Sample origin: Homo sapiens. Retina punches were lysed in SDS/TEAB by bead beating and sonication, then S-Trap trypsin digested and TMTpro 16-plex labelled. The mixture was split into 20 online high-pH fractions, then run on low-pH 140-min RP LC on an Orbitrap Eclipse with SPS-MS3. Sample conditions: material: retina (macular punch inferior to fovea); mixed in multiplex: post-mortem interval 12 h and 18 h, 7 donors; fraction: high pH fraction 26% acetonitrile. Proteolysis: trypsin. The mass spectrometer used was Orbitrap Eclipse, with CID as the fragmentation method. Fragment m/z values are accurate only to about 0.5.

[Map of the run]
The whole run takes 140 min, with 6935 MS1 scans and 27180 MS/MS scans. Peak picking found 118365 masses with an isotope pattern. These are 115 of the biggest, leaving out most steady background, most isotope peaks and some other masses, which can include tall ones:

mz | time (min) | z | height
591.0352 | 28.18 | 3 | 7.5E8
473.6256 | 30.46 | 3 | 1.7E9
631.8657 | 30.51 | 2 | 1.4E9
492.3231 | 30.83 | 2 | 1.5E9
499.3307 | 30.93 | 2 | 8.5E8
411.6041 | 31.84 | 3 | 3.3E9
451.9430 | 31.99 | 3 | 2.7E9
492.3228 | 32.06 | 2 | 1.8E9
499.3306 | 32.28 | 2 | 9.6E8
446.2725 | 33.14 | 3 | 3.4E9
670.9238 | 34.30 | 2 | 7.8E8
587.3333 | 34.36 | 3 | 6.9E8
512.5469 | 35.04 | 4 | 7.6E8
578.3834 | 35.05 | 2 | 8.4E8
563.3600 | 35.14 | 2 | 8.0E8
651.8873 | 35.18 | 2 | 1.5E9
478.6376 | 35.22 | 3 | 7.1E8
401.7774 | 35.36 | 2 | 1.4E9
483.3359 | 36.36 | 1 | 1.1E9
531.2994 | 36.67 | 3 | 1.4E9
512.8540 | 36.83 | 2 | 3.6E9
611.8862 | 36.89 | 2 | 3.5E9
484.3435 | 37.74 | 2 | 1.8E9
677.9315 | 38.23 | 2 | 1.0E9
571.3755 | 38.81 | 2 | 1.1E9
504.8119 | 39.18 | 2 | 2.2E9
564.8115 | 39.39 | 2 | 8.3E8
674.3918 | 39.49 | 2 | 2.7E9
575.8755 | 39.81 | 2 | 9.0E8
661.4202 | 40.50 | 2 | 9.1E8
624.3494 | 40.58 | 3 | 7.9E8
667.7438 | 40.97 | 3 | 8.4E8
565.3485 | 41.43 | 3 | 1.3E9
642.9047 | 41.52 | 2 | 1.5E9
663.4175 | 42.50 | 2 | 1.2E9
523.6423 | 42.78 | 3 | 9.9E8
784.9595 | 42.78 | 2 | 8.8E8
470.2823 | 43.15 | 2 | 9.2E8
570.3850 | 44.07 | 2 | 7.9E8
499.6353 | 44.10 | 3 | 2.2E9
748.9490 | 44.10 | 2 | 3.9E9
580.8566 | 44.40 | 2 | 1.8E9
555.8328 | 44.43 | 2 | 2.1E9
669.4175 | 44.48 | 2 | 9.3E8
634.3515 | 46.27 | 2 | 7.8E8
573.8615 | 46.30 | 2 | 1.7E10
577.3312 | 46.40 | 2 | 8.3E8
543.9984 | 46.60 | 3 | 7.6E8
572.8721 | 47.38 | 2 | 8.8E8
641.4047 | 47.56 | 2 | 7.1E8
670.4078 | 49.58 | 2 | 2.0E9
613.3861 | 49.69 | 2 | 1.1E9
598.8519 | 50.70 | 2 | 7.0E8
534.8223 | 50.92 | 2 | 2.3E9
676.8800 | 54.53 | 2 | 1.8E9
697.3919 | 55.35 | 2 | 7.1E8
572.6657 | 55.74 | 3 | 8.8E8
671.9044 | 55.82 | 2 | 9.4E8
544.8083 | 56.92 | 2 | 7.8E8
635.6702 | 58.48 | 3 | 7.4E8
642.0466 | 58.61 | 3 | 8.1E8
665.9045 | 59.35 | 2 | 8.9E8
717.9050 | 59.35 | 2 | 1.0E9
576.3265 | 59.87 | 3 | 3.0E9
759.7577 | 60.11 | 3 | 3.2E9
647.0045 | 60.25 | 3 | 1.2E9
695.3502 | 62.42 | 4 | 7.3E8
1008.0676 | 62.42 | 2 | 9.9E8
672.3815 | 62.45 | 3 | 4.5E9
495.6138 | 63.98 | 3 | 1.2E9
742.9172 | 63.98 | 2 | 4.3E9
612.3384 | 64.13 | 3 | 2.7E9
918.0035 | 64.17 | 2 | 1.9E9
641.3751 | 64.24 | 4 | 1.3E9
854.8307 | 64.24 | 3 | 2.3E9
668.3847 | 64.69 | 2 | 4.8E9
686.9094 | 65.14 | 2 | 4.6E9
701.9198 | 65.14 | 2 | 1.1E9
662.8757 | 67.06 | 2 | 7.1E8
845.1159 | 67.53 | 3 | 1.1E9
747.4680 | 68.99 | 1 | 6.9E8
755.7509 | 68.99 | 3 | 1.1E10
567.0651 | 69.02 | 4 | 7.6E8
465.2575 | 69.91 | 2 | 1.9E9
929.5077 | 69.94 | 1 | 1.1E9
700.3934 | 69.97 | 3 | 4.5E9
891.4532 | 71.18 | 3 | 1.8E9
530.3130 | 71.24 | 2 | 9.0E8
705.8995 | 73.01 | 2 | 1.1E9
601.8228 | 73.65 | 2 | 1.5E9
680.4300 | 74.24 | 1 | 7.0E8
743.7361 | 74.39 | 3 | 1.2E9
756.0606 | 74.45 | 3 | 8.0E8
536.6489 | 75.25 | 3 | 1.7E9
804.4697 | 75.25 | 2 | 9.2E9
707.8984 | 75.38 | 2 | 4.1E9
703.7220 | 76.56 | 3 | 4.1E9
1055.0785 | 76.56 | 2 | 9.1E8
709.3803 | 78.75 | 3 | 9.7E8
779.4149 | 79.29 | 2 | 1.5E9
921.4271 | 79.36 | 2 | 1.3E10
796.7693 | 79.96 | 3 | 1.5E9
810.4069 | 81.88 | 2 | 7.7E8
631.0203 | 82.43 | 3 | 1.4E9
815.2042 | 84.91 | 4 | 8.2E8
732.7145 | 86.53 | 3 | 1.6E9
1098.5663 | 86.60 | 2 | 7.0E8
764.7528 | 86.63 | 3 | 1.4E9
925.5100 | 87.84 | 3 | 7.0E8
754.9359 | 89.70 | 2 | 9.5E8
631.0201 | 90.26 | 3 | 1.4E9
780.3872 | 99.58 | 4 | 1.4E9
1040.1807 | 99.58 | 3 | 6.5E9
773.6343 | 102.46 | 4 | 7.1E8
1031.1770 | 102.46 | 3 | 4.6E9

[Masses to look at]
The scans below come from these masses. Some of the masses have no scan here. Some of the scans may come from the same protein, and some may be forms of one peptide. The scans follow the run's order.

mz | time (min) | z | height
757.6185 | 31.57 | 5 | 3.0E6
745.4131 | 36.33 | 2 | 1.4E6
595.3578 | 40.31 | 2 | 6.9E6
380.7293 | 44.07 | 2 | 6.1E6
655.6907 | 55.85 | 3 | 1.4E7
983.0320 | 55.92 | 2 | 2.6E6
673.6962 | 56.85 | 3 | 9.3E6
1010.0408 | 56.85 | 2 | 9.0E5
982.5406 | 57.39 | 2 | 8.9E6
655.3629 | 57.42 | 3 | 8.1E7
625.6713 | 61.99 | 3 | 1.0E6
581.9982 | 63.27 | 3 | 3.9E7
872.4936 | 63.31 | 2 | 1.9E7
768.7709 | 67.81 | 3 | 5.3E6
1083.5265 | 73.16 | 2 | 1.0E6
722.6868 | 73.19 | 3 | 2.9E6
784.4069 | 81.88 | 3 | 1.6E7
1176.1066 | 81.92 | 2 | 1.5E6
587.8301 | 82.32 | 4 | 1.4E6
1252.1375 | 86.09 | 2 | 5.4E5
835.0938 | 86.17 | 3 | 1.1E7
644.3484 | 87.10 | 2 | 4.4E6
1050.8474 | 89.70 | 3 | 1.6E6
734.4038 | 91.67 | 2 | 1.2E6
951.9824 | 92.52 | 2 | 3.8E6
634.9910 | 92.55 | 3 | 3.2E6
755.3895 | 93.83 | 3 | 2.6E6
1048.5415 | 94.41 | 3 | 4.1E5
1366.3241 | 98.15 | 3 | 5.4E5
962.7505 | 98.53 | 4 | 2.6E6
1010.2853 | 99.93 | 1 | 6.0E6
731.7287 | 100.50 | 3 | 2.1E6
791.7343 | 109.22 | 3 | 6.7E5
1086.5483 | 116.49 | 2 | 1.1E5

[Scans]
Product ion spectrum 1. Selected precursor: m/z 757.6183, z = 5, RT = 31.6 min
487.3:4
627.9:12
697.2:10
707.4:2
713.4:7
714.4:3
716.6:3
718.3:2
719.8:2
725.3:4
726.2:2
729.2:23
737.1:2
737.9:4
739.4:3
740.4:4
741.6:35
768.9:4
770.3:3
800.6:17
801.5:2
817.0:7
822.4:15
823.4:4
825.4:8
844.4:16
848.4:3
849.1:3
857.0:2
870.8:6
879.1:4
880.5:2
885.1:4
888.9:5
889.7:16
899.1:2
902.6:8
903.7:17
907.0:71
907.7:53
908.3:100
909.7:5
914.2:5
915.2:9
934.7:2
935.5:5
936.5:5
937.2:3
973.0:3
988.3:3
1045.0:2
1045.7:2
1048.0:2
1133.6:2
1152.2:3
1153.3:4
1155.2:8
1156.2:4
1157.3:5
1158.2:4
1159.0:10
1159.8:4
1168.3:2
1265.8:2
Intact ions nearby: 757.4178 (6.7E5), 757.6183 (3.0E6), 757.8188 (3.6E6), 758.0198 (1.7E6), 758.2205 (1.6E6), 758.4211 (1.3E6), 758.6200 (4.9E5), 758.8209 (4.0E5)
Peak annotations:
* 487.3 = y4
* 713.4 = y6 +PE
* 800.6 = y12++
* 697.2 = y14+++ +GK[TMTpro]
* 1153.3 = y16++ +SE
* 1265.8 = y18++ +PQ
* 844.4 = y18+++
* 707.4 = b4
* 822.4 = b5 +D
* 627.9 = b6++ +K[TMTpro]
* 729.2 = b12+++
* 714.4 = y6 iso1
* 823.4 = b5 iso1
Proposed peptide: [TMTpro]-SEGEDK[TMTpro]PQSEGK[TMTpro]PASQAK[TMTpro]PESQPR, probability 90%
Source protein: Transcription elongation factor A protein-like 5 (TCEAL5, Q5H9L2)

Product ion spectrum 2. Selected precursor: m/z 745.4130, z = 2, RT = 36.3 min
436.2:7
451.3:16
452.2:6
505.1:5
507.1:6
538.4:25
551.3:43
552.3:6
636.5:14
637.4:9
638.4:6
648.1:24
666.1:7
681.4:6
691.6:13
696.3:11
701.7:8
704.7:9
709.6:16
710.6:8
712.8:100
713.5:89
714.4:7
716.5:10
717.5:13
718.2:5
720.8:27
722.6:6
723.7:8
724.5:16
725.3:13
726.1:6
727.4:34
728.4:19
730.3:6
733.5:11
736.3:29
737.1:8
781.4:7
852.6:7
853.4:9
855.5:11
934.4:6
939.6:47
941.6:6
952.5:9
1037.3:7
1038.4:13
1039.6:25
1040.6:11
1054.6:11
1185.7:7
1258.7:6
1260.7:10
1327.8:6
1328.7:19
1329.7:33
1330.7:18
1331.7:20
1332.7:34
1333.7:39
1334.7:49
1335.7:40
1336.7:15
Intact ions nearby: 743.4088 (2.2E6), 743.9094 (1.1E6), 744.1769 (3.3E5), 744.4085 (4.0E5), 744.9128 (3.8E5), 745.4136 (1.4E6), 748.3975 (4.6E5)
Peak annotations:
* 451.3 = y1 +K[TMTpro]
* 538.4 = y2 +S
* 637.4 = y3 +V
* 724.5 = y4 +S
* 781.4 = y5 +G
* 852.6 = y6 +A
* 939.6 = y7 +S
* 1054.6 = y8 +D
* 436.2 = b1 +[TMTpro]-M
* 551.3 = b2 +D
* 638.4 = b3 +S
* 853.4 = b6 +AGS
* 952.5 = b7 +V
* 1039.6 = b8 +S
* 934.4 = b7-H2O
* 681.4 = a4
* 736.3 = precursor-H2O++
* 452.2 = y1 iso1
* 552.3 = b2 iso1
* 1040.6 = b8 iso1
Proposed peptide: [TMTpro]-MDSAGSVSK[TMTpro], probability 99%
Source protein: Erlin-2 (ERLIN2, O94905)

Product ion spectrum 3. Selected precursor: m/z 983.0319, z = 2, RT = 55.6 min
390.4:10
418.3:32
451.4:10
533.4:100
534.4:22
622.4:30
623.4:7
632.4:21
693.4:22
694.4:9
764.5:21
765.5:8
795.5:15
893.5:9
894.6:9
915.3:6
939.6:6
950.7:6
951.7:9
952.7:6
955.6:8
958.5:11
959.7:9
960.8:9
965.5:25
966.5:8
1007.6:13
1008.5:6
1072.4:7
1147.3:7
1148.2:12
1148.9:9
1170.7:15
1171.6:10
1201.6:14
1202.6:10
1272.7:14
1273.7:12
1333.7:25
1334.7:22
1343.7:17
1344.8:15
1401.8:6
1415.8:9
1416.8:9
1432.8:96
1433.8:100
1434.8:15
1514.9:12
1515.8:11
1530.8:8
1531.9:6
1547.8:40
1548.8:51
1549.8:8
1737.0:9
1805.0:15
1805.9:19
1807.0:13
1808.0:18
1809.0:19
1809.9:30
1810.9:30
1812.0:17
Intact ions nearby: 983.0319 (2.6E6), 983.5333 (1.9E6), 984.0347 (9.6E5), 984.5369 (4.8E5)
Peak annotations:
* 451.4 = y1 +K[TMTpro]
* 622.4 = y3 +GN
* 693.4 = y4 +A
* 764.5 = y5 +A
* 893.5 = y6 +E
* 1007.6 = y7 +N
* 1170.7 = y8 +Y
* 1333.7 = y9 +Y
* 1432.8 = y10 +V
* 1547.8 = y11 +N[Deamidated]
* 418.3 = b1 +[TMTpro]-I
* 533.4 = b2 +N[Deamidated]
* 632.4 = b3 +V
* 795.5 = b4 +Y
* 958.5 = b5 +Y
* 1072.4 = b6 +N
* 1201.6 = b7 +E
* 1272.7 = b8 +A
* 1343.7 = b9 +A
* 1415.8 = y10-NH3
* 1530.8 = y11-NH3
* 390.4 = a1
* 534.4 = b2 iso1
* 623.4 = y3 iso1
* 694.4 = y4 iso1
* 765.5 = y5 iso1
* 1008.5 = y7 iso1
* 1171.6 = y8 iso1
* 1202.6 = b7 iso1
* 1273.7 = b8 iso1
* 1334.7 = y9 iso1
* 1344.8 = b9 iso1
* 1416.8 = y10-NH3 iso1
* 1433.8 = y10 iso1
* 1531.9 = y11-NH3 iso1
Proposed peptide: [TMTpro]-IN[Deamidated]VYYNEAAGNK[TMTpro], probability 99%
Source protein: Tubulin beta-2A chain (TUBB2A, Q13885)

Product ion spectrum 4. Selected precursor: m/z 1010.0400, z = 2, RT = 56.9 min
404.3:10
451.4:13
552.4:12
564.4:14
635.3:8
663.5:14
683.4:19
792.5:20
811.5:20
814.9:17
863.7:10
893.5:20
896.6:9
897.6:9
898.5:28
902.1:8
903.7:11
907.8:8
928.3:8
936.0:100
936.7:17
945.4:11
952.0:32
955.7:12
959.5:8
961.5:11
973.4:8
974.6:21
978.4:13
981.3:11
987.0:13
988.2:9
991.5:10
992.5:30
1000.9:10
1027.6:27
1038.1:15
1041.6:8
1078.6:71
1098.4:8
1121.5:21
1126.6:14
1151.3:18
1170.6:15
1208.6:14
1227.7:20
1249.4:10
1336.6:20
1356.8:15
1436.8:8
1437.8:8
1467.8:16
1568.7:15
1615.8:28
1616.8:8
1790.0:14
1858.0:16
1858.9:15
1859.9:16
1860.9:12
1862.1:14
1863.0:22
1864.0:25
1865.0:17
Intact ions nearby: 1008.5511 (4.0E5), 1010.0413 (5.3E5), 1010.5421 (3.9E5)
Peak annotations:
* 451.4 = y1 +K[TMTpro]
* 552.4 = y2 +T
* 683.4 = y3 +M
* 811.5 = y5 +GA
* 898.5 = y6 +S
* 1027.6 = y7 +E
* 1126.6 = y8 +V
* 1227.7 = y9 +T
* 1356.8 = y10 +E
* 1615.8 = y12 +C[Carbamidomethyl]V
* 404.3 = b1 +[TMTpro]-V
* 564.4 = b2 +C[Carbamidomethyl]
* 663.5 = b3 +V
* 792.5 = b4 +E
* 893.5 = b5 +T
* 992.5 = b6 +V
* 1121.5 = b7 +E
* 1208.6 = b8 +S
* 1336.6 = b10 +GA
* 1467.8 = b11 +M
* 1568.7 = b12 +T
* 974.6 = b6-H2O
* 1616.8 = y12 iso1
Proposed peptide: [TMTpro]-VC[Carbamidomethyl]VETVESGAMTK[TMTpro], probability 99%
Source protein: Isocitrate dehydrogenase [NADP], mitochondrial (IDH2, P48735)

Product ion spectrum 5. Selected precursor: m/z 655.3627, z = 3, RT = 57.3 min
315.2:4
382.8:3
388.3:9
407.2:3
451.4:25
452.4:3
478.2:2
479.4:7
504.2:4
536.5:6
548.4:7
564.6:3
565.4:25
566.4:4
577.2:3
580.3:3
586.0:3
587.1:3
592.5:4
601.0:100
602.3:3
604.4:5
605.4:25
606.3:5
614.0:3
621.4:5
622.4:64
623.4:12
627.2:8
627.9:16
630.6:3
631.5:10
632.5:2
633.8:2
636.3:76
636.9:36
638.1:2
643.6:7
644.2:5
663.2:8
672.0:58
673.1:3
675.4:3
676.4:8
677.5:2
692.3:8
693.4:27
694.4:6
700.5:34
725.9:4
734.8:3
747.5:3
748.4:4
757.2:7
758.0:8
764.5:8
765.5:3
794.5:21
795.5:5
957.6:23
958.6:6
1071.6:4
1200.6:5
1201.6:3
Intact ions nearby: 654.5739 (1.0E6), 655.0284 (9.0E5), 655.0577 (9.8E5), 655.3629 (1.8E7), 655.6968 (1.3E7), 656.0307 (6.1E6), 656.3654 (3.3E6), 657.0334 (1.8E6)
Relative to scan 3, the neutral mass is about 0.98 Da lighter. The peaks in common include that scan's y1, y3, y4 and y5.
Peak annotations:
* 451.4 = y1 +K[TMTpro]
* 565.4 = y2 +N
* 622.4 = y3 +G
* 693.4 = y4 +A
* 764.5 = y5 +A
* 586.0 = y8++ +YNE
* 631.5 = b3 +[TMTpro]-INV
* 794.5 = b4 +Y
* 957.6 = b5 +Y
* 1071.6 = b6 +N
* 536.5 = b6++
* 1200.6 = b7 +E
* 601.0 = b7++
* 636.3 = b8++ +A
* 672.0 = b9++ +A
* 700.5 = b10++ +G
* 548.4 = y2-NH3
* 604.4 = y3-H2O
* 605.4 = y3-NH3
* 675.4 = y4-H2O
* 676.4 = y4-NH3
* 747.5 = y5-NH3
* 627.2 = b8-H2O++
* 663.2 = b9-H2O++
* 748.4 = b11-H2O++
* 452.4 = y1 iso1
* 566.4 = y2 iso1
* 606.3 = y3-NH3 iso1
* 623.4 = y3 iso1
* 632.5 = b3 iso1
* 677.5 = y4-NH3 iso1
* 694.4 = y4 iso1
* 765.5 = y5 iso1
* 795.5 = b4 iso1
* 958.6 = b5 iso1
* 1201.6 = b7 iso1
Proposed peptide: [TMTpro]-INVYYNEAAGNK[TMTpro], probability 99%
Source protein: Tubulin beta-2A chain (TUBB2A, Q13885)

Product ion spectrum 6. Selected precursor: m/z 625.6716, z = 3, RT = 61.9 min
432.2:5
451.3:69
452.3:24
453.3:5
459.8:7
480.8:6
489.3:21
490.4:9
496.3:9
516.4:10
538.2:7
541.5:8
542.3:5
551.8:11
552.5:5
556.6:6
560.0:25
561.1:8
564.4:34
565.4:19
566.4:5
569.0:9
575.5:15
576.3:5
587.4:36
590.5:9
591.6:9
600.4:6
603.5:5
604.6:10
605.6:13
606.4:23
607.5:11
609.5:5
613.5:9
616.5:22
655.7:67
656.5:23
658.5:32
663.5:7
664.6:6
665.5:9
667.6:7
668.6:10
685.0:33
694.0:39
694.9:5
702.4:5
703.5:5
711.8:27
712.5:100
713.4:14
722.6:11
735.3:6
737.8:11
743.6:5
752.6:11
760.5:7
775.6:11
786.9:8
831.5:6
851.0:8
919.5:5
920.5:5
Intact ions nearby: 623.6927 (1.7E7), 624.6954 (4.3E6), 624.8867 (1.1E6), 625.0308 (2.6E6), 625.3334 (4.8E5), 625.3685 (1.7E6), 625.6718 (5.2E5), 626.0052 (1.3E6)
Peak annotations:
* 432.2 = y4
* 489.3 = y5 +G
* 702.4 = y8 +AAA
* 600.4 = y15++
* 551.8 = b11++
* 587.4 = b12++ +A
* 658.5 = b14++ +AA
* 694.0 = b15++ +A
* 722.6 = b16++ +G
* 786.9 = b17++ +E
* 685.0 = b15-H2O++
* 516.4 = b10++ or b3-H2O
* 490.4 = y5 iso1
Proposed peptide: [TMTpro]-GTAAAAAAAAAAAAAGEGAR, probability 90%
Source protein: Magnesium transporter NIPA1 (NIPA1, Q7RTP0)

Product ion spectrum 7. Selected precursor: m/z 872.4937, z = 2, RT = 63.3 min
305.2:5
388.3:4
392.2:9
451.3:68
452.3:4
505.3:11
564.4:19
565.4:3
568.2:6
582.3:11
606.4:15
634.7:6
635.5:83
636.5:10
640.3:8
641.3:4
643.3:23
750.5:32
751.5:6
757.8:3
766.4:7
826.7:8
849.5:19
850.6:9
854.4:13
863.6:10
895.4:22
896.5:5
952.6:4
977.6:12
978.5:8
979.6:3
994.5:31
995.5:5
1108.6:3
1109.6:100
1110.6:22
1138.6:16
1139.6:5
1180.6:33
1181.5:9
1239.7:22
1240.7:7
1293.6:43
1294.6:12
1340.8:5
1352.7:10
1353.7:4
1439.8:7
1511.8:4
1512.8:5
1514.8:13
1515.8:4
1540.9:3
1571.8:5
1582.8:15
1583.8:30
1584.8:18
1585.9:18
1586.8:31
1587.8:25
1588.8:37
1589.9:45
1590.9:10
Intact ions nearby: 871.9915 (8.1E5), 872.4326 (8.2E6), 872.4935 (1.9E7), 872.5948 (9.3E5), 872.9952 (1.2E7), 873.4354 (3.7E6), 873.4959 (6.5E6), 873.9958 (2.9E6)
Peak annotations:
* 451.3 = y1 +K[TMTpro]
* 750.5 = y4 +ALD
* 849.5 = y5 +V
* 1239.7 = y8 +NM[Oxidation]E
* 1340.8 = y9 +T
* 505.3 = b2 +[TMTpro]-VT
* 766.4 = b4 +NM[Oxidation]
* 895.4 = b5 +E
* 994.5 = b6 +V
* 1293.6 = b9 +ALD
* 1108.6 = y7-NH3
* 863.6 = precursor-H2O++
* 452.3 = y1 iso1
* 751.5 = y4 iso1
* 850.6 = y5 iso1
* 896.5 = b5 iso1
* 995.5 = b6 iso1
* 1240.7 = y8 iso1
* 1294.6 = b9 iso1
Proposed peptide: [TMTpro]-VTNM[Oxidation]EVALDK[TMTpro], probability 90%; or [TMTpro]-VTNM[Oxidation]EVADLK[TMTpro], probability 10%
Source protein: Coiled-coil domain-containing protein 158 (CCDC158, Q5M9N0)

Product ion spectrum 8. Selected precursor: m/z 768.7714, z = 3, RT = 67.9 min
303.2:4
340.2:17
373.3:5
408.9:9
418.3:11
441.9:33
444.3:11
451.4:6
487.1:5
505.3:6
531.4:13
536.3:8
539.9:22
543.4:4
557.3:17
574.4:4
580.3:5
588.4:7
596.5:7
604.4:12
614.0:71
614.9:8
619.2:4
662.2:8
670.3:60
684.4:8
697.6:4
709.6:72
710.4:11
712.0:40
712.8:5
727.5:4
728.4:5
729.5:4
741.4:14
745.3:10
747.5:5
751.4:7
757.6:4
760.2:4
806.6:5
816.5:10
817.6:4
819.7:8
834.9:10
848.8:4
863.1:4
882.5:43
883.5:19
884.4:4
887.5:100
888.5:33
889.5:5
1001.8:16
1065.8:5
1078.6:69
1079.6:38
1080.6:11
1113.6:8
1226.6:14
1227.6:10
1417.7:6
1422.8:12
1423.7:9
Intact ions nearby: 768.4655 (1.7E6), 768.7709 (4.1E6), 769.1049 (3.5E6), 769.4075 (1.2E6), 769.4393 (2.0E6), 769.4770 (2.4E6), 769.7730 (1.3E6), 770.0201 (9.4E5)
Peak annotations:
* 303.2 = y3 +GAR
* 684.4 = y8
* 882.5 = y10 +PT
* 441.9 = y10++
* 1078.6 = y12 +PV
* 539.9 = y12++
* 596.5 = y13++ +L
* 1417.7 = y15 +PE
* 709.6 = y15++
* 574.4 = b3 +[TMTpro]-GIV
* 816.5 = b6 +NGA
* 408.9 = b6++
* 887.5 = b7 +A
* 444.3 = b7++
* 1113.6 = b9 +PE
* 1226.6 = b10 +L
* 614.0 = b10++
* 1422.8 = b12 +PV
* 712.0 = b12++
* 1001.8 = b19++
* 1065.8 = b21++ +GA
* 670.3 = b4-H2O
* 727.5 = b5-H2O
* 728.4 = b5-NH3
* 751.4 = b13-H2O++
* 557.3 = b9++ or b3-NH3
* 745.3 = b5 or y16++
* 817.6 = b6 iso1
* 883.5 = y10 iso1
* 888.5 = b7 iso1
* 1079.6 = y12 iso1
* 1227.6 = b10 iso1
* 1423.7 = b12 iso1
Proposed peptide: [TMTpro]-GIVNGAAPELPVPTGGPAVGAR, probability 90%
Source protein: V-type proton ATPase subunit B, brain isoform (ATP6V1B2, P21281)

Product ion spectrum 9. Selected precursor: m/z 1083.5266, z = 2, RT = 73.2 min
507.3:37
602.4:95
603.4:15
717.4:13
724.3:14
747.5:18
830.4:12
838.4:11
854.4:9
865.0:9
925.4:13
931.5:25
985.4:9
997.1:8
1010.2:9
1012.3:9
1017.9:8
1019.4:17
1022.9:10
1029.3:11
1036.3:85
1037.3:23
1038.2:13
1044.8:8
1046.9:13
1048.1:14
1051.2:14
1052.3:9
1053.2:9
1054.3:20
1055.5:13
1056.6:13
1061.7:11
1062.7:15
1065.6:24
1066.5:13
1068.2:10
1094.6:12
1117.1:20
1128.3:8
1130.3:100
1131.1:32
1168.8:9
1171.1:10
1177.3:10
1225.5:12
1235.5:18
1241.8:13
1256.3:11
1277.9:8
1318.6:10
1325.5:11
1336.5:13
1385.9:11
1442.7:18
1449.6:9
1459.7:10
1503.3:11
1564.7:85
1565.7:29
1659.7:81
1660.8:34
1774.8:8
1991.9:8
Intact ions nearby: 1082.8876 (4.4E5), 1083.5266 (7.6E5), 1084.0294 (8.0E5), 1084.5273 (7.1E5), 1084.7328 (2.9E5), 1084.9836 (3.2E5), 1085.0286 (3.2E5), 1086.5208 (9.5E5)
Peak annotations:
* 602.4 = y5
* 717.4 = y6 +D
* 931.5 = y8 +TL
* 1094.6 = y9 +Y
* 1241.8 = y10 +F
* 1442.7 = y13 +GGS
* 1659.7 = y15 +GC[Carbamidomethyl]
* 1774.8 = y16 +D
* 507.3 = b2 +[TMTpro]-SD
* 724.3 = b4 +GC[Carbamidomethyl]
* 838.4 = b6 +GG
* 925.4 = b7 +S
* 1235.5 = b9 +FY
* 1336.5 = b10 +T
* 1449.6 = b11 +L
* 1564.7 = b12 +D
* 1991.9 = b16
* 1318.6 = b10-H2O
* 830.4 = y7 or y15++
* 603.4 = y5 iso1
* 1565.7 = b12 iso1
* 1660.8 = y15 iso1
Proposed peptide: [TMTpro]-SDGC[Carbamidomethyl]GGSFYTLDSLNLR, probability 99%
Source protein: Huntingtin (HTT, P42858)

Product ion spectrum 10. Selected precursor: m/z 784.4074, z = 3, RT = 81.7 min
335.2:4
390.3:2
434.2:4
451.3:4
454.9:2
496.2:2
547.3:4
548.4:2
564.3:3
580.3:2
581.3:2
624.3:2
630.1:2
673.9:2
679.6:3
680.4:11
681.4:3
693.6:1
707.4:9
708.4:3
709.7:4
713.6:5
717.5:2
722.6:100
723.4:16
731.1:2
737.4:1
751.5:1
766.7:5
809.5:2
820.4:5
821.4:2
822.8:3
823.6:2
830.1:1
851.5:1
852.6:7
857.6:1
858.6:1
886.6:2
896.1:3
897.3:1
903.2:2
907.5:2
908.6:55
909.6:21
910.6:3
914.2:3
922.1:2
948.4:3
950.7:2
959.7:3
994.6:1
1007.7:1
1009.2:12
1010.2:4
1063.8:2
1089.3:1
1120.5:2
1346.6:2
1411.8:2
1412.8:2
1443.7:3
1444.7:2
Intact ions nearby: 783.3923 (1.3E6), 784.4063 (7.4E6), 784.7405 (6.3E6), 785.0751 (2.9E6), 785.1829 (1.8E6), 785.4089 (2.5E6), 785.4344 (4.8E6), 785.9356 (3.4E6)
Peak annotations:
* 335.2 = y2 +C[Carbamidomethyl]R
* 434.2 = y3 +V
* 547.3 = y4 +L
* 707.4 = y5 +C[Carbamidomethyl]
* 820.4 = y6 +L
* 948.4 = y8 +GA
* 1120.5 = y10 +GD
* 1346.6 = y12 +PE
* 673.9 = y12++
* 1443.7 = y13 +P
* 722.6 = y13++
* 581.3 = b2 +[TMTpro]-YL
* 680.4 = b3 +V
* 908.6 = b5 +VE
* 731.1 = b11++
* 903.2 = b14++ +ALC[Carbamidomethyl]
* 959.7 = b15++ +L
* 1009.2 = b16++ +V
* 681.4 = b3 iso1
* 708.4 = y5 iso1
* 821.4 = y6 iso1
* 909.6 = b5 iso1
* 1444.7 = y13 iso1
Proposed peptide: [TMTpro]-YLVVEPPEGDGALC[Carbamidomethyl]LVC[Carbamidomethyl]R, probability 99%
Source protein: EPM2A-interacting protein 1 (EPM2AIP1, Q7L775)

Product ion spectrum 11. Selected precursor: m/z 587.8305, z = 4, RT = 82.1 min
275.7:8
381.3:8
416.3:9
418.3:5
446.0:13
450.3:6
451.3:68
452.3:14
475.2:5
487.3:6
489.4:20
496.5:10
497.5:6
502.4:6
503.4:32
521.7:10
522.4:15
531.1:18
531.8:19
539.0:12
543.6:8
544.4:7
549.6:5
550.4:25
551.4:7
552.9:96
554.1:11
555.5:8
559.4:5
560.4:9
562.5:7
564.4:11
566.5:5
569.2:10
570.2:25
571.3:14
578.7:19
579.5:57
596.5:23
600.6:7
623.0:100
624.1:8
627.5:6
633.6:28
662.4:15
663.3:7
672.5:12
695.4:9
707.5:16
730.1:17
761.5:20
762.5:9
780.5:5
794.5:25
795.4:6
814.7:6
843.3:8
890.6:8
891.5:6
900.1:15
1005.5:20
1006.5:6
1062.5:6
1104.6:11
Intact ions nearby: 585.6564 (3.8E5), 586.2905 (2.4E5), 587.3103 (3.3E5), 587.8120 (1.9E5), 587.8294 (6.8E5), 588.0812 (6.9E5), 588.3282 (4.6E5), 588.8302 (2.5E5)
Peak annotations:
* 451.3 = y1 +K[TMTpro]
* 550.4 = y2 +V
* 275.7 = y2++
* 502.4 = y6++
* 531.1 = y7++ +G
* 579.5 = y8++ +P
* 623.0 = y9++ +S
* 672.5 = y10++ +V
* 730.1 = y11++ +D
* 794.5 = y12++ +E
* 662.4 = b3 +[TMTpro]-VEE
* 761.5 = b4 +V
* 890.6 = b5 +E
* 1005.5 = b6 +D
* 503.4 = b6++
* 1104.6 = b7 +V
* 552.9 = b7++
* 596.5 = b8++ +S
* 452.3 = y1 iso1
* 551.4 = y2 iso1
* 663.3 = b3 iso1
* 762.5 = b4 iso1
* 891.5 = b5 iso1
* 1006.5 = b6 iso1
Proposed peptide: [TMTpro]-VEEVEDVSPGPWGLVK[TMTpro], probability 99%
Source protein: Synemin (SYNM, O15061)

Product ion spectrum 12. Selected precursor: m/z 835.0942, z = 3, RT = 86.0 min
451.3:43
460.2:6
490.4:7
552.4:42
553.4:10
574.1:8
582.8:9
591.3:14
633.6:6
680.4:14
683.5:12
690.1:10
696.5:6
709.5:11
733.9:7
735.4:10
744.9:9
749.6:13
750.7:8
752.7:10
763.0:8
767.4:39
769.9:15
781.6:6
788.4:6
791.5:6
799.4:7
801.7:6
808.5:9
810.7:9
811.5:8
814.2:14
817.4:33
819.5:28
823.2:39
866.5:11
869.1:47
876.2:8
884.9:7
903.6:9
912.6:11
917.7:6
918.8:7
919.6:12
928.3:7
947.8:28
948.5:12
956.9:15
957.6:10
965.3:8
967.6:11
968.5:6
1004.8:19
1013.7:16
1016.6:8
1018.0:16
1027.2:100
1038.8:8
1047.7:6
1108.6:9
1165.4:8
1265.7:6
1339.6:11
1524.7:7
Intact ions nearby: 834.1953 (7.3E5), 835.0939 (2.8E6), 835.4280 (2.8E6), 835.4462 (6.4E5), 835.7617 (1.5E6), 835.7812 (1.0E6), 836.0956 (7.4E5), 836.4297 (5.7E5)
Peak annotations:
* 451.3 = y1 +K[TMTpro]
* 552.4 = y2 +T
* 680.4 = y3 +Q
* 767.4 = y4 +S
* 866.5 = y5 +V
* 490.4 = y6++ +I
* 582.8 = y8++ +GQ
* 690.1 = y10++ +TL
* 769.9 = y11++ +C[Carbamidomethyl]
* 884.9 = y13++ +TE
* 956.9 = y15++ +GS
* 1013.7 = y16++ +L
* 591.3 = b5
* 735.4 = b7 +GS
* 965.3 = b9 +TE
* 1339.6 = b12 +C[Carbamidomethyl]TL
* 1524.7 = b14 +GQ
* 763.0 = b14++
* 819.5 = b15++ +I
* 869.1 = b16++ +V
* 912.6 = b17++ +S
* 1027.2 = b19++ +QT
* 919.6 = y14-H2O++
* 460.2 = b4-H2O
* 903.6 = b17-H2O++
* 967.6 = b18-H2O++
* 1018.0 = b19-H2O++
* 553.4 = y2 iso1
Proposed peptide: NDTFLGSTEC[Carbamidomethyl]TLGQIVSQTK[TMTpro], probability 99%
Source protein: Copine-6 (CPNE6, O95741)

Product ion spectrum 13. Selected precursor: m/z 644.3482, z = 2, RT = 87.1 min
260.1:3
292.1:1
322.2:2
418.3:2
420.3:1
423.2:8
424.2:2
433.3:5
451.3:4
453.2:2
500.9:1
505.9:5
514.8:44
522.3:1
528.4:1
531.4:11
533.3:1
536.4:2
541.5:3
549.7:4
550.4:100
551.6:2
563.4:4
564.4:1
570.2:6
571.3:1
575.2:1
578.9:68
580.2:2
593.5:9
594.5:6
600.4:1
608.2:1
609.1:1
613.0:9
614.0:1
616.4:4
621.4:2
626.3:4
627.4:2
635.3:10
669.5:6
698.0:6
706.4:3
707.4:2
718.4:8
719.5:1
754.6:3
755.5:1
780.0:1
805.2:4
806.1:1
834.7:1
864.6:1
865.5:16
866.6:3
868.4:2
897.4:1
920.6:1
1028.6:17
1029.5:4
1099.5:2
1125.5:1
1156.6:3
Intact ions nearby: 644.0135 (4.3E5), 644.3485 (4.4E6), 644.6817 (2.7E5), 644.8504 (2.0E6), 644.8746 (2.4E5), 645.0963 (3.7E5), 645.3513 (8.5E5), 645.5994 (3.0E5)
Peak annotations:
* 260.1 = y3 +AGL
* 423.2 = y4 +Y
* 570.2 = y5 +F
* 718.4 = b4
* 865.5 = b5 +F
* 1028.6 = b6 +Y
* 1099.5 = b7 +A
* 1156.6 = b8 +G
* 635.3 = precursor-H2O++
* 424.2 = y4 iso1
* 571.3 = y5 iso1
* 719.5 = b4 iso1
* 866.6 = b5 iso1
* 1029.5 = b6 iso1
Proposed peptide: [TMTpro]-DLGQFYAGL, probability 99%
Source protein: EPM2A-interacting protein 1 (EPM2AIP1, Q7L775)

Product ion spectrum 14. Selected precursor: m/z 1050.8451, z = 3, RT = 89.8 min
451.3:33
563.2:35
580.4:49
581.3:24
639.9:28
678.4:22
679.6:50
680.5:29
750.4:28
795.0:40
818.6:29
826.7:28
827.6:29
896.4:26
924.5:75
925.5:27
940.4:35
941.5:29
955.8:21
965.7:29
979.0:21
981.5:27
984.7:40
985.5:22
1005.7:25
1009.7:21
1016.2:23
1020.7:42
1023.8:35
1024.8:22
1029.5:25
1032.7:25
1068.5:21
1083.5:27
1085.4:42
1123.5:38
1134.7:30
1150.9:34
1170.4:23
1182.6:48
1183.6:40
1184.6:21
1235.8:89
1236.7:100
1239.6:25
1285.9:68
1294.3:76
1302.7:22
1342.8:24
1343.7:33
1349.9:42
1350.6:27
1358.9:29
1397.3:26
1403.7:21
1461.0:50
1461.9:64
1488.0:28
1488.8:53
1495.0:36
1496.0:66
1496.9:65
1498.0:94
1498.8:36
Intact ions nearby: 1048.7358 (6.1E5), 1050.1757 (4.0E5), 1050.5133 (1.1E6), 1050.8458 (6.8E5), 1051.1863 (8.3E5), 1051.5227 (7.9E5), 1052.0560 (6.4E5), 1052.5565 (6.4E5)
Peak annotations:
* 563.2 = y4
* 981.5 = y8
* 1239.6 = y10 +EE
* 965.7 = y13++ +K[TMTpro]EE
* 1302.7 = y18++
* 1358.9 = y19++ +L
* 827.6 = b8++
* 1085.4 = b12++
* 1488.8 = b19++
* 678.4 = b3 or y5
Proposed peptide: [TMTpro]-ELMWLN[Deamidated]EK[TMTpro]EEEEVGFDWSDR, probability 40%; or none of these, probability 60%
Source protein: Plectin (PLEC, Q15149), if the peptide is right

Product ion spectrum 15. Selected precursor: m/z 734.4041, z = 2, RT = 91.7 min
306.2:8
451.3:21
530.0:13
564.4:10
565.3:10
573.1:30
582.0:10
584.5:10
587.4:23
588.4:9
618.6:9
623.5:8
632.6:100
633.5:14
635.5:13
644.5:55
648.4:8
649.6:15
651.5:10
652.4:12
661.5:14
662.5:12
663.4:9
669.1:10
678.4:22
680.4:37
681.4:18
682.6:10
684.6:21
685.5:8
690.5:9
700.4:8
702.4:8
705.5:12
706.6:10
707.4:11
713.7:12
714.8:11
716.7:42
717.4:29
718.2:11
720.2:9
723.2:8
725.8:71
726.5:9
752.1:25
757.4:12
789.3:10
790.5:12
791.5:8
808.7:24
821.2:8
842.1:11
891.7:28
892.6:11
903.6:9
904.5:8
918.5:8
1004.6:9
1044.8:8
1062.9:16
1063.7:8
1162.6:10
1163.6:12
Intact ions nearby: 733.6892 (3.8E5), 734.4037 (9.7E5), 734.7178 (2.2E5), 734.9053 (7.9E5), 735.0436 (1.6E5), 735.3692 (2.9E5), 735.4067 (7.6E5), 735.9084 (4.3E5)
Peak annotations:
* 306.2 = y2 +TW
* 678.4 = y6
* 564.4 = b3 +[TMTpro]-DGS
* 790.5 = b5 +LL
* 903.6 = b6 +L
* 1004.6 = b7 +T
* 1162.6 = b9 +SA
* 725.8 = precursor-H2O++
Proposed peptide: [TMTpro]-DGSLLLTSATW, probability 80%; or none of these, probability 20%
Source protein: DDB1- and CUL4-associated factor 1 (DCAF1, Q9Y4B6), if the peptide is right

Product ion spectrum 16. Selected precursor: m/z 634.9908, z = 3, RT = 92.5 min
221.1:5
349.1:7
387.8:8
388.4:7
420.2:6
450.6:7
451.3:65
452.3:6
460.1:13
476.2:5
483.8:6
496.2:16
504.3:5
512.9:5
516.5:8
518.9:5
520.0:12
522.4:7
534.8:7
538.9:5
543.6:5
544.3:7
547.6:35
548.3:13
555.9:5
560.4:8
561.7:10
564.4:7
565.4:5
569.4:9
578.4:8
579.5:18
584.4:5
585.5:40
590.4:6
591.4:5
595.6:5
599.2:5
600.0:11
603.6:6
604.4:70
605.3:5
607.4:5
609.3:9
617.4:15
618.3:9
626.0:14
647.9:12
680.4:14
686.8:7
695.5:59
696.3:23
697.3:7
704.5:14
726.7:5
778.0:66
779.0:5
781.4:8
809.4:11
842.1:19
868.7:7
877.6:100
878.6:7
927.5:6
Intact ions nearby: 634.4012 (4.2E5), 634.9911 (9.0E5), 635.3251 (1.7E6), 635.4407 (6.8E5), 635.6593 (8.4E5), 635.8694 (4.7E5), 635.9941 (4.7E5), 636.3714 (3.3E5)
Peak annotations:
* 221.1 = y2 +AM
* 349.1 = y3 +Q
* 496.2 = y4 +F
* 609.3 = y5 +L
* 696.3 = y6 +S
* 809.4 = y7 +I
* 420.2 = b1 +[TMTpro]-D
* 680.4 = b3 +PY
* 781.4 = b4 +T
* 547.6 = b7++ +GQQ
* 604.4 = b8++ +I
* 647.9 = b9++ +S
* 704.5 = b10++ +L
* 778.0 = b11++ +F
* 842.1 = b12++ +Q
* 877.6 = b13++ +A
* 695.5 = b10-H2O++
* 697.3 = y6 iso1
Proposed peptide: [TMTpro]-DPYTGQQISLFQAM, probability 90%
Source protein: Plectin (PLEC, Q15149) (or a close relative)

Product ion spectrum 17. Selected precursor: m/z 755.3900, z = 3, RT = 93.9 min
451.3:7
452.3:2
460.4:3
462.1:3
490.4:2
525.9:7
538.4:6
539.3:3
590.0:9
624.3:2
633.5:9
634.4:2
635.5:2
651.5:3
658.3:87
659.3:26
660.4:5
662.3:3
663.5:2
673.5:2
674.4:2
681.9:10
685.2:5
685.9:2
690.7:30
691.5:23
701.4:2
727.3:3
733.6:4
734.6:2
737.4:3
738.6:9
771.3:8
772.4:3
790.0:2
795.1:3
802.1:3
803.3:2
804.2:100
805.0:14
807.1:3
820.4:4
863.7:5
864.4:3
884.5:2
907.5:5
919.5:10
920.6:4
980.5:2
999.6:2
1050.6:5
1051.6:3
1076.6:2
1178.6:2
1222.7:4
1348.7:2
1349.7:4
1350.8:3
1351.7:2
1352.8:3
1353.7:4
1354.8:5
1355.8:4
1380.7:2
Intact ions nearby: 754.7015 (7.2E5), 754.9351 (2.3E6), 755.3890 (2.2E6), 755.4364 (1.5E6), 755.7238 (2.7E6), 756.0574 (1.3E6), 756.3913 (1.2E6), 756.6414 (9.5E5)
Peak annotations:
* 658.3 = y5
* 771.3 = y6 +I
* 884.5 = y7 +L
* 999.6 = y8 +D
* 820.4 = b4
* 919.5 = b5 +V
* 1050.6 = b6 +M
* 1178.6 = b7 +Q
* 590.0 = b7++
* 633.5 = b8++ +S
* 1380.7 = b9 +D
* 690.7 = b9++
* 804.2 = b11++ +LI
* 624.3 = b8-H2O++
* 681.9 = b9-H2O++
* 738.6 = b10-H2O++
* 659.3 = y5 iso1
* 772.4 = y6 iso1
* 920.6 = b5 iso1
* 1051.6 = b6 iso1
Proposed peptide: [TMTpro]-SLWEVMQSDLIPEEQR, probability 99%
Source protein: Plectin (PLEC, Q15149)

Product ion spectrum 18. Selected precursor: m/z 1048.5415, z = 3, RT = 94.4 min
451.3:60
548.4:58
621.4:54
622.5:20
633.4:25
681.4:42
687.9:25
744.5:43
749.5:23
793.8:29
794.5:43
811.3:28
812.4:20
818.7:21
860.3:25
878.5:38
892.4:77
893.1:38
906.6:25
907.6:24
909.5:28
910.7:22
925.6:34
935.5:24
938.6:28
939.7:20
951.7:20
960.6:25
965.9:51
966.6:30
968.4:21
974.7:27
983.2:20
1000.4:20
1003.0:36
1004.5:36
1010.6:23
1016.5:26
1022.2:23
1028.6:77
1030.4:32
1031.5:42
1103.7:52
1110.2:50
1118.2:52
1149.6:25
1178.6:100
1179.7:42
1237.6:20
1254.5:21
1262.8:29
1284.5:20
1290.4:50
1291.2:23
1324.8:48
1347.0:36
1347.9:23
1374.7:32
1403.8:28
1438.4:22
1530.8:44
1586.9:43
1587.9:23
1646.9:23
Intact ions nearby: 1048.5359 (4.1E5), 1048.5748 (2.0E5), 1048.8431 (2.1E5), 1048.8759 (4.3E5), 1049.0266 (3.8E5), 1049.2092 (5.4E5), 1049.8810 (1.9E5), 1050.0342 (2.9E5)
Peak annotations:
* 681.4 = y6
* 794.5 = y7 +L
* 938.6 = y9 +GS
* 1254.5 = y12 +DNS
* 633.4 = b3 +[TMTpro]-QLS
* 960.6 = b6 +PTE
* 1031.5 = b7 +A
* 1178.6 = b8 +F
* 1374.7 = b10 +PV
* 687.9 = b10++
* 1586.9 = b12 +LV
* 1003.0 = b16++
* 1103.7 = b18++ +NS
* 1324.8 = b23++
* 1438.4 = b25++ +QV
* 1237.6 = y12-NH3
* 939.7 = y9 iso1
* 1179.7 = b8 iso1
* 1587.9 = b12 iso1
Proposed peptide: [TMTpro]-QLSPTEAFPVLVGDMDNSGSLNAQVIH, probability 90%
Source protein: Mitochondrial import receptor subunit TOM40 homolog (TOMM40, O96008)

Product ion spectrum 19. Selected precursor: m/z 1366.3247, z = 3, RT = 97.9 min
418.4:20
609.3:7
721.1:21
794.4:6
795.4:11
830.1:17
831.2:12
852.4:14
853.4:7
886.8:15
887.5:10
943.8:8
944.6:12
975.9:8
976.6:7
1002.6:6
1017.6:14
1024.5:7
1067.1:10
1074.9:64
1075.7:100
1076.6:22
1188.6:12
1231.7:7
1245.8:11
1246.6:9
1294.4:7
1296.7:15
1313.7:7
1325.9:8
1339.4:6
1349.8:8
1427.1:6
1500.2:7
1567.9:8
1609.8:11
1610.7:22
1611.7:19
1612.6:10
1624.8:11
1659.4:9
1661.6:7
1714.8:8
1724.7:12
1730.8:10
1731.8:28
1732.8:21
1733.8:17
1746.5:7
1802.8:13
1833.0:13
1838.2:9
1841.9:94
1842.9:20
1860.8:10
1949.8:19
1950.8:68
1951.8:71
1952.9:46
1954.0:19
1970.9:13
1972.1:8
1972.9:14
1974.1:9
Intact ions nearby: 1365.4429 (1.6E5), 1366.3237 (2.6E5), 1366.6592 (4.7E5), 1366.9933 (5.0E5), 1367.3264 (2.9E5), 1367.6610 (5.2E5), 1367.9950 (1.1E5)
Peak annotations:
* 609.3 = y5
* 852.4 = y8 +SGV
* 1609.8 = y14
* 1949.8 = y17 +PEN
* 975.9 = y17++
* 1075.7 = y28+++
* 418.4 = b1 +[TMTpro]-I
* 1002.6 = b6
* 1188.6 = b8 +VS
* 1325.9 = b9 +H
* 721.1 = b10++ +D
* 794.4 = b11++ +F
* 830.1 = b12++ +A
* 886.8 = b13++ +I
* 943.8 = b14++ +N
* 1074.9 = b16++ +FD
* 853.4 = y8 iso1
Proposed peptide: [TMTpro]-IPPNFEVSHDFAINFDPENPEC[Carbamidomethyl]EEISGVIASYR, probability 90%
Source protein: Copine-6 (CPNE6, O95741)

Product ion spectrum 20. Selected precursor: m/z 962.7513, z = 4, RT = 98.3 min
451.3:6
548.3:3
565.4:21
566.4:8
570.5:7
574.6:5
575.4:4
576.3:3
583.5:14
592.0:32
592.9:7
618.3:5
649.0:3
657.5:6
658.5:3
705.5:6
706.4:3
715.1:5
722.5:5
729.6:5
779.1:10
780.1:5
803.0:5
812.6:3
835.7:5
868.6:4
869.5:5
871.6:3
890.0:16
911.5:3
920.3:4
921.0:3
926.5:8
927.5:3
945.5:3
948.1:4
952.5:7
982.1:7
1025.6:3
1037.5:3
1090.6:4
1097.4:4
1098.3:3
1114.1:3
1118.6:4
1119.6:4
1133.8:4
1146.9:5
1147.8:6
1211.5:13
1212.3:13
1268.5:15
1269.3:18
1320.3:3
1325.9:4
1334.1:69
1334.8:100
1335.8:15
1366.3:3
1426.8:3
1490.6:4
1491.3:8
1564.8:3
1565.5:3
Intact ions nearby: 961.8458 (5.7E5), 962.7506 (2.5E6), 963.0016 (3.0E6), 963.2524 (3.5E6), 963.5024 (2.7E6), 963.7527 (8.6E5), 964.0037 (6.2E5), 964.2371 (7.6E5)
Peak annotations:
* 451.3 = y1 +K[TMTpro]
* 565.4 = y2 +N
* 722.5 = y3 +R[Deamidated]
* 869.5 = y4 +F
* 592.0 = y7++ +PSE
* 1118.6 = b8
* 1211.5 = b19++
* 1268.5 = b20++ +N
* 1334.1 = b21++ +M
* 548.3 = y2-NH3
* 779.1 = y10++ or b12++
* 566.4 = y2 iso1
Proposed peptide: [TMTpro]-ALLEGESNPEIVIWAEHVENMPSEFR[Deamidated]NK[TMTpro], probability 25%; or [TMTpro]-ALLEGESNPEIVIWAEHVENMPSEFRN[Deamidated]K[TMTpro], probability 15%; or none of these, probability 60%
Source protein: Synemin (SYNM, O15061), if the peptide is right

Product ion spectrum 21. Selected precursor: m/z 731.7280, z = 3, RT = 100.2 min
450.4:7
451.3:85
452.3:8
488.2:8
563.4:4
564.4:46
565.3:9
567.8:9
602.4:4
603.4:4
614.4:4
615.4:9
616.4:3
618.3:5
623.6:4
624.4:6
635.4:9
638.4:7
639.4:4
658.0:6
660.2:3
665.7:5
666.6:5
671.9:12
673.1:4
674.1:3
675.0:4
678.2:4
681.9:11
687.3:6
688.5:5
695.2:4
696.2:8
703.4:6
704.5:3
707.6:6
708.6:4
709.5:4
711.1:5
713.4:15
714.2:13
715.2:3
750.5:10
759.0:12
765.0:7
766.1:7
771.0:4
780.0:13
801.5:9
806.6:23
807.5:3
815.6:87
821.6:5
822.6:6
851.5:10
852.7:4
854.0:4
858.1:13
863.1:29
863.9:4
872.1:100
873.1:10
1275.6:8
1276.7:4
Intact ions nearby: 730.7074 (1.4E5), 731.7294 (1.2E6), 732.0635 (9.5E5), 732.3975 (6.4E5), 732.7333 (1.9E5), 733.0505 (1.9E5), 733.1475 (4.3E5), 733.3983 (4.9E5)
Peak annotations:
* 451.3 = y1 +K[TMTpro]
* 564.4 = y2 +I
* 635.4 = y3 +A
* 750.5 = y4 +D
* 851.5 = y5 +T
* 615.4 = b11++
* 671.9 = b12++ +I
* 780.0 = b14++ +TD
* 815.6 = b15++ +A
* 872.1 = b16++ +I
* 713.4 = b13-H2O++
* 806.6 = b15-H2O++
* 863.1 = b16-H2O++
* 452.3 = y1 iso1
* 565.3 = y2 iso1
* 852.7 = y5 iso1
Proposed peptide: TAHSFEQVLTDITDAIK[TMTpro], probability 99%
Source protein: Serine/threonine-protein kinase DCLK1 (DCLK1, O15075)

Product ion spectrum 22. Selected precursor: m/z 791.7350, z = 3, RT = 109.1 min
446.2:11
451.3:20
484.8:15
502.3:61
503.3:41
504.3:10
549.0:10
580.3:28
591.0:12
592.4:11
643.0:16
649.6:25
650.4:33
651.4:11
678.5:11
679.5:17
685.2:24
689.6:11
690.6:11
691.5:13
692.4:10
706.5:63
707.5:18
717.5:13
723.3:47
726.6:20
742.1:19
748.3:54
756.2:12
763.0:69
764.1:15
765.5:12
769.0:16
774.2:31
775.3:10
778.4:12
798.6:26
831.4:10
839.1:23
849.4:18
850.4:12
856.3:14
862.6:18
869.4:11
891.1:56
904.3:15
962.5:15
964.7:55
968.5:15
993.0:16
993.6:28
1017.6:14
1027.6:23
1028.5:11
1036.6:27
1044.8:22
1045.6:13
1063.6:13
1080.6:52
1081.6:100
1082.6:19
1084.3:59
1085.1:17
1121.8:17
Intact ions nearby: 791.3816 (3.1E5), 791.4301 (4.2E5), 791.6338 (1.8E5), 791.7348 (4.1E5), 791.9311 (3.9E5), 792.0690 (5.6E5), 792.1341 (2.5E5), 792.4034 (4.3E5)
Peak annotations:
* 446.2 = y5
* 650.4 = y7 +GF
* 778.4 = y8 +Q
* 849.4 = y9 +A
* 962.5 = y10 +L
* 869.4 = b5
* 968.5 = b6 +V
* 706.5 = b10++
* 763.0 = b11++ +L
* 798.6 = b12++ +A
* 862.6 = b13++ +Q
* 891.1 = b14++ +G
* 964.7 = b15++ +F
* 993.0 = b16++ +G
* 1036.6 = b17++ +S
* 1121.8 = b19++ +LG
* 831.4 = y9-H2O
* 1084.3 = b18-H2O++
* 651.4 = y7 iso1
* 850.4 = y9 iso1
Proposed peptide: [TMTpro]-NYDGDVQSDILAQGFGSLGL, probability 90%
Source protein: Isocitrate dehydrogenase [NADP], mitochondrial (IDH2, P48735)

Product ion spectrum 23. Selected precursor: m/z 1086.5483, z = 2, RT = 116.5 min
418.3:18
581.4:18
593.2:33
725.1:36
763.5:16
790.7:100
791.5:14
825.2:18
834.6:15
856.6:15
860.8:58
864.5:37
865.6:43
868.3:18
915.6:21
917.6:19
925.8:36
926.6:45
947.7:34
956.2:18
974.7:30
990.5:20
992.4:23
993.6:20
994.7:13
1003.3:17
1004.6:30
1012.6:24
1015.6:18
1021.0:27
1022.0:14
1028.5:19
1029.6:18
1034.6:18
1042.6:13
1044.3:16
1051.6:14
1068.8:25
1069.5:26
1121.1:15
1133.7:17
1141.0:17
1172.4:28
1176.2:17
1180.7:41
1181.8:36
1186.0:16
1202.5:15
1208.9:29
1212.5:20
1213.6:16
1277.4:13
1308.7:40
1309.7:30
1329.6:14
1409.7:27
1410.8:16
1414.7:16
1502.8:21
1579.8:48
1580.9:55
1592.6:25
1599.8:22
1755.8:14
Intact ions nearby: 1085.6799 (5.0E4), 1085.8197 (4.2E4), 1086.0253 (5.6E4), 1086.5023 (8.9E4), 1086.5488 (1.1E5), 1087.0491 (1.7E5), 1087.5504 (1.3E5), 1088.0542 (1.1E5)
Peak annotations:
* 593.2 = y6
* 763.5 = y8 +GI
* 864.5 = y9 +T
* 992.4 = y10 +Q
* 418.3 = b1 +[TMTpro]-I
* 581.4 = b2 +Y
* 1180.7 = b7
* 1308.7 = b8 +Q
* 1409.7 = b9 +T
* 1579.8 = b11 +GI
* 1181.8 = b7 iso1
* 1309.7 = b8 iso1
* 1410.8 = b9 iso1
* 1580.9 = b11 iso1
Proposed peptide: [TMTpro]-IYPEEMIQTGISAIDGM, probability 75%; or none of these, probability 25%
Source protein: V-type proton ATPase subunit B, brain isoform (ATP6V1B2, P21281), if the peptide is right

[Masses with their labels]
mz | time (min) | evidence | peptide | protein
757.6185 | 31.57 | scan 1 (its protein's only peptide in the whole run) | [TMTpro]-SEGEDK[TMTpro]PQSEGK[TMTpro]PASQAK[TMTpro]PESQPR | TCEAL5 (rests on one peptide)
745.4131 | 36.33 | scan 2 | [TMTpro]-MDSAGSVSK[TMTpro] | ERLIN2
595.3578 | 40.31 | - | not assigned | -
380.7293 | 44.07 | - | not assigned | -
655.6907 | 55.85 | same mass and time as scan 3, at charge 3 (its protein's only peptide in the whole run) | [TMTpro]-IN[Deamidated]VYYNEAAGNK[TMTpro] | TUBB2A (rests on one peptide)
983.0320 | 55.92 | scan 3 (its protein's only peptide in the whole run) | [TMTpro]-IN[Deamidated]VYYNEAAGNK[TMTpro] | TUBB2A (rests on one peptide)
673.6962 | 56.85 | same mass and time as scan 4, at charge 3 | [TMTpro]-VC[Carbamidomethyl]VETVESGAMTK[TMTpro] | IDH2
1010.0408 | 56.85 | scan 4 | [TMTpro]-VC[Carbamidomethyl]VETVESGAMTK[TMTpro] | IDH2
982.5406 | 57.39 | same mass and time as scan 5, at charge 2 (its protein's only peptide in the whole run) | [TMTpro]-INVYYNEAAGNK[TMTpro] | TUBB2A (rests on one peptide)
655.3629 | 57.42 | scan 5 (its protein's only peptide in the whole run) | [TMTpro]-INVYYNEAAGNK[TMTpro] | TUBB2A (rests on one peptide)
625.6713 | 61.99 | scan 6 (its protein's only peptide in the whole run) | [TMTpro]-GTAAAAAAAAAAAAAGEGAR | NIPA1 (rests on one peptide)
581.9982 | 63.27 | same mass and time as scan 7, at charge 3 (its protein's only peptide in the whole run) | [TMTpro]-VTNM[Oxidation]EVALDK[TMTpro] | CCDC158 (rests on one peptide)
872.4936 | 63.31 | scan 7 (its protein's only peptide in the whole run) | [TMTpro]-VTNM[Oxidation]EVALDK[TMTpro] | CCDC158 (rests on one peptide)
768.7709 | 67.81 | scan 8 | [TMTpro]-GIVNGAAPELPVPTGGPAVGAR | ATP6V1B2
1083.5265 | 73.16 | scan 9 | [TMTpro]-SDGC[Carbamidomethyl]GGSFYTLDSLNLR | HTT
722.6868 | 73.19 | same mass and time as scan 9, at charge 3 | [TMTpro]-SDGC[Carbamidomethyl]GGSFYTLDSLNLR | HTT
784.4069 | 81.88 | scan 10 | [TMTpro]-YLVVEPPEGDGALC[Carbamidomethyl]LVC[Carbamidomethyl]R | EPM2AIP1
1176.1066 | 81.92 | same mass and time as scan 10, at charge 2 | [TMTpro]-YLVVEPPEGDGALC[Carbamidomethyl]LVC[Carbamidomethyl]R | EPM2AIP1
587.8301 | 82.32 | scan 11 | [TMTpro]-VEEVEDVSPGPWGLVK[TMTpro] | SYNM
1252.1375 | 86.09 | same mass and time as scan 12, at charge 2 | NDTFLGSTEC[Carbamidomethyl]TLGQIVSQTK[TMTpro] | CPNE6
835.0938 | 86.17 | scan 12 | NDTFLGSTEC[Carbamidomethyl]TLGQIVSQTK[TMTpro] | CPNE6
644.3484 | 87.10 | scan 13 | [TMTpro]-DLGQFYAGL | EPM2AIP1
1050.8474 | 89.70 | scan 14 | [TMTpro]-ELMWLN[Deamidated]EK[TMTpro]EEEEVGFDWSDR (only a guess) | PLEC, if the peptide is right
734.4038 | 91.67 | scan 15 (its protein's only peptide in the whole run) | [TMTpro]-DGSLLLTSATW (uncertain) | DCAF1, if the peptide is right (rests on one peptide)
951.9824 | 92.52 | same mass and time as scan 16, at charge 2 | [TMTpro]-DPYTGQQISLFQAM | PLEC (or a close relative)
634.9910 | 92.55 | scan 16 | [TMTpro]-DPYTGQQISLFQAM | PLEC (or a close relative)
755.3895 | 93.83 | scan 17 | [TMTpro]-SLWEVMQSDLIPEEQR | PLEC
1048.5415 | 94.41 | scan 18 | [TMTpro]-QLSPTEAFPVLVGDMDNSGSLNAQVIH | TOMM40
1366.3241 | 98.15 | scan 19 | [TMTpro]-IPPNFEVSHDFAINFDPENPEC[Carbamidomethyl]EEISGVIASYR | CPNE6
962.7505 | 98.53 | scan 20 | [TMTpro]-ALLEGESNPEIVIWAEHVENMPSEFR[Deamidated]NK[TMTpro] (only a guess) | SYNM, if the peptide is right
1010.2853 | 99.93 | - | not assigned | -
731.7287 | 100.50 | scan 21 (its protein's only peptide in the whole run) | TAHSFEQVLTDITDAIK[TMTpro] | DCLK1 (rests on one peptide)
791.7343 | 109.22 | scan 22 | [TMTpro]-NYDGDVQSDILAQGFGSLGL | IDH2
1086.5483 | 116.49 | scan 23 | [TMTpro]-IYPEEMIQTGISAIDGM (uncertain) | ATP6V1B2, if the peptide is right

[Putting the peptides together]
- Scans 4 and 22: 2 peptides of Isocitrate dehydrogenase [NADP], mitochondrial (IDH2, P48735). These scans cover residues 310-329 and 401-413 of its 452 residues.
- Scans 10 and 13: 2 peptides of EPM2A-interacting protein 1 (EPM2AIP1, Q7L775). These scans cover residues 26-43 and 524-532 of its 607 residues.
- Scans 12 and 19: 2 peptides of Copine-6 (CPNE6, O95741). These scans cover residues 103-122 and 366-398 of its 557 residues.
- Scans 16 and 17: 2 peptides of Plectin (PLEC, Q15149). These scans cover residues 2916-2929 and 3723-3738 of its 4684 residues. 1 of the peptides could also come from a close relative. Scan 14 may belong here too.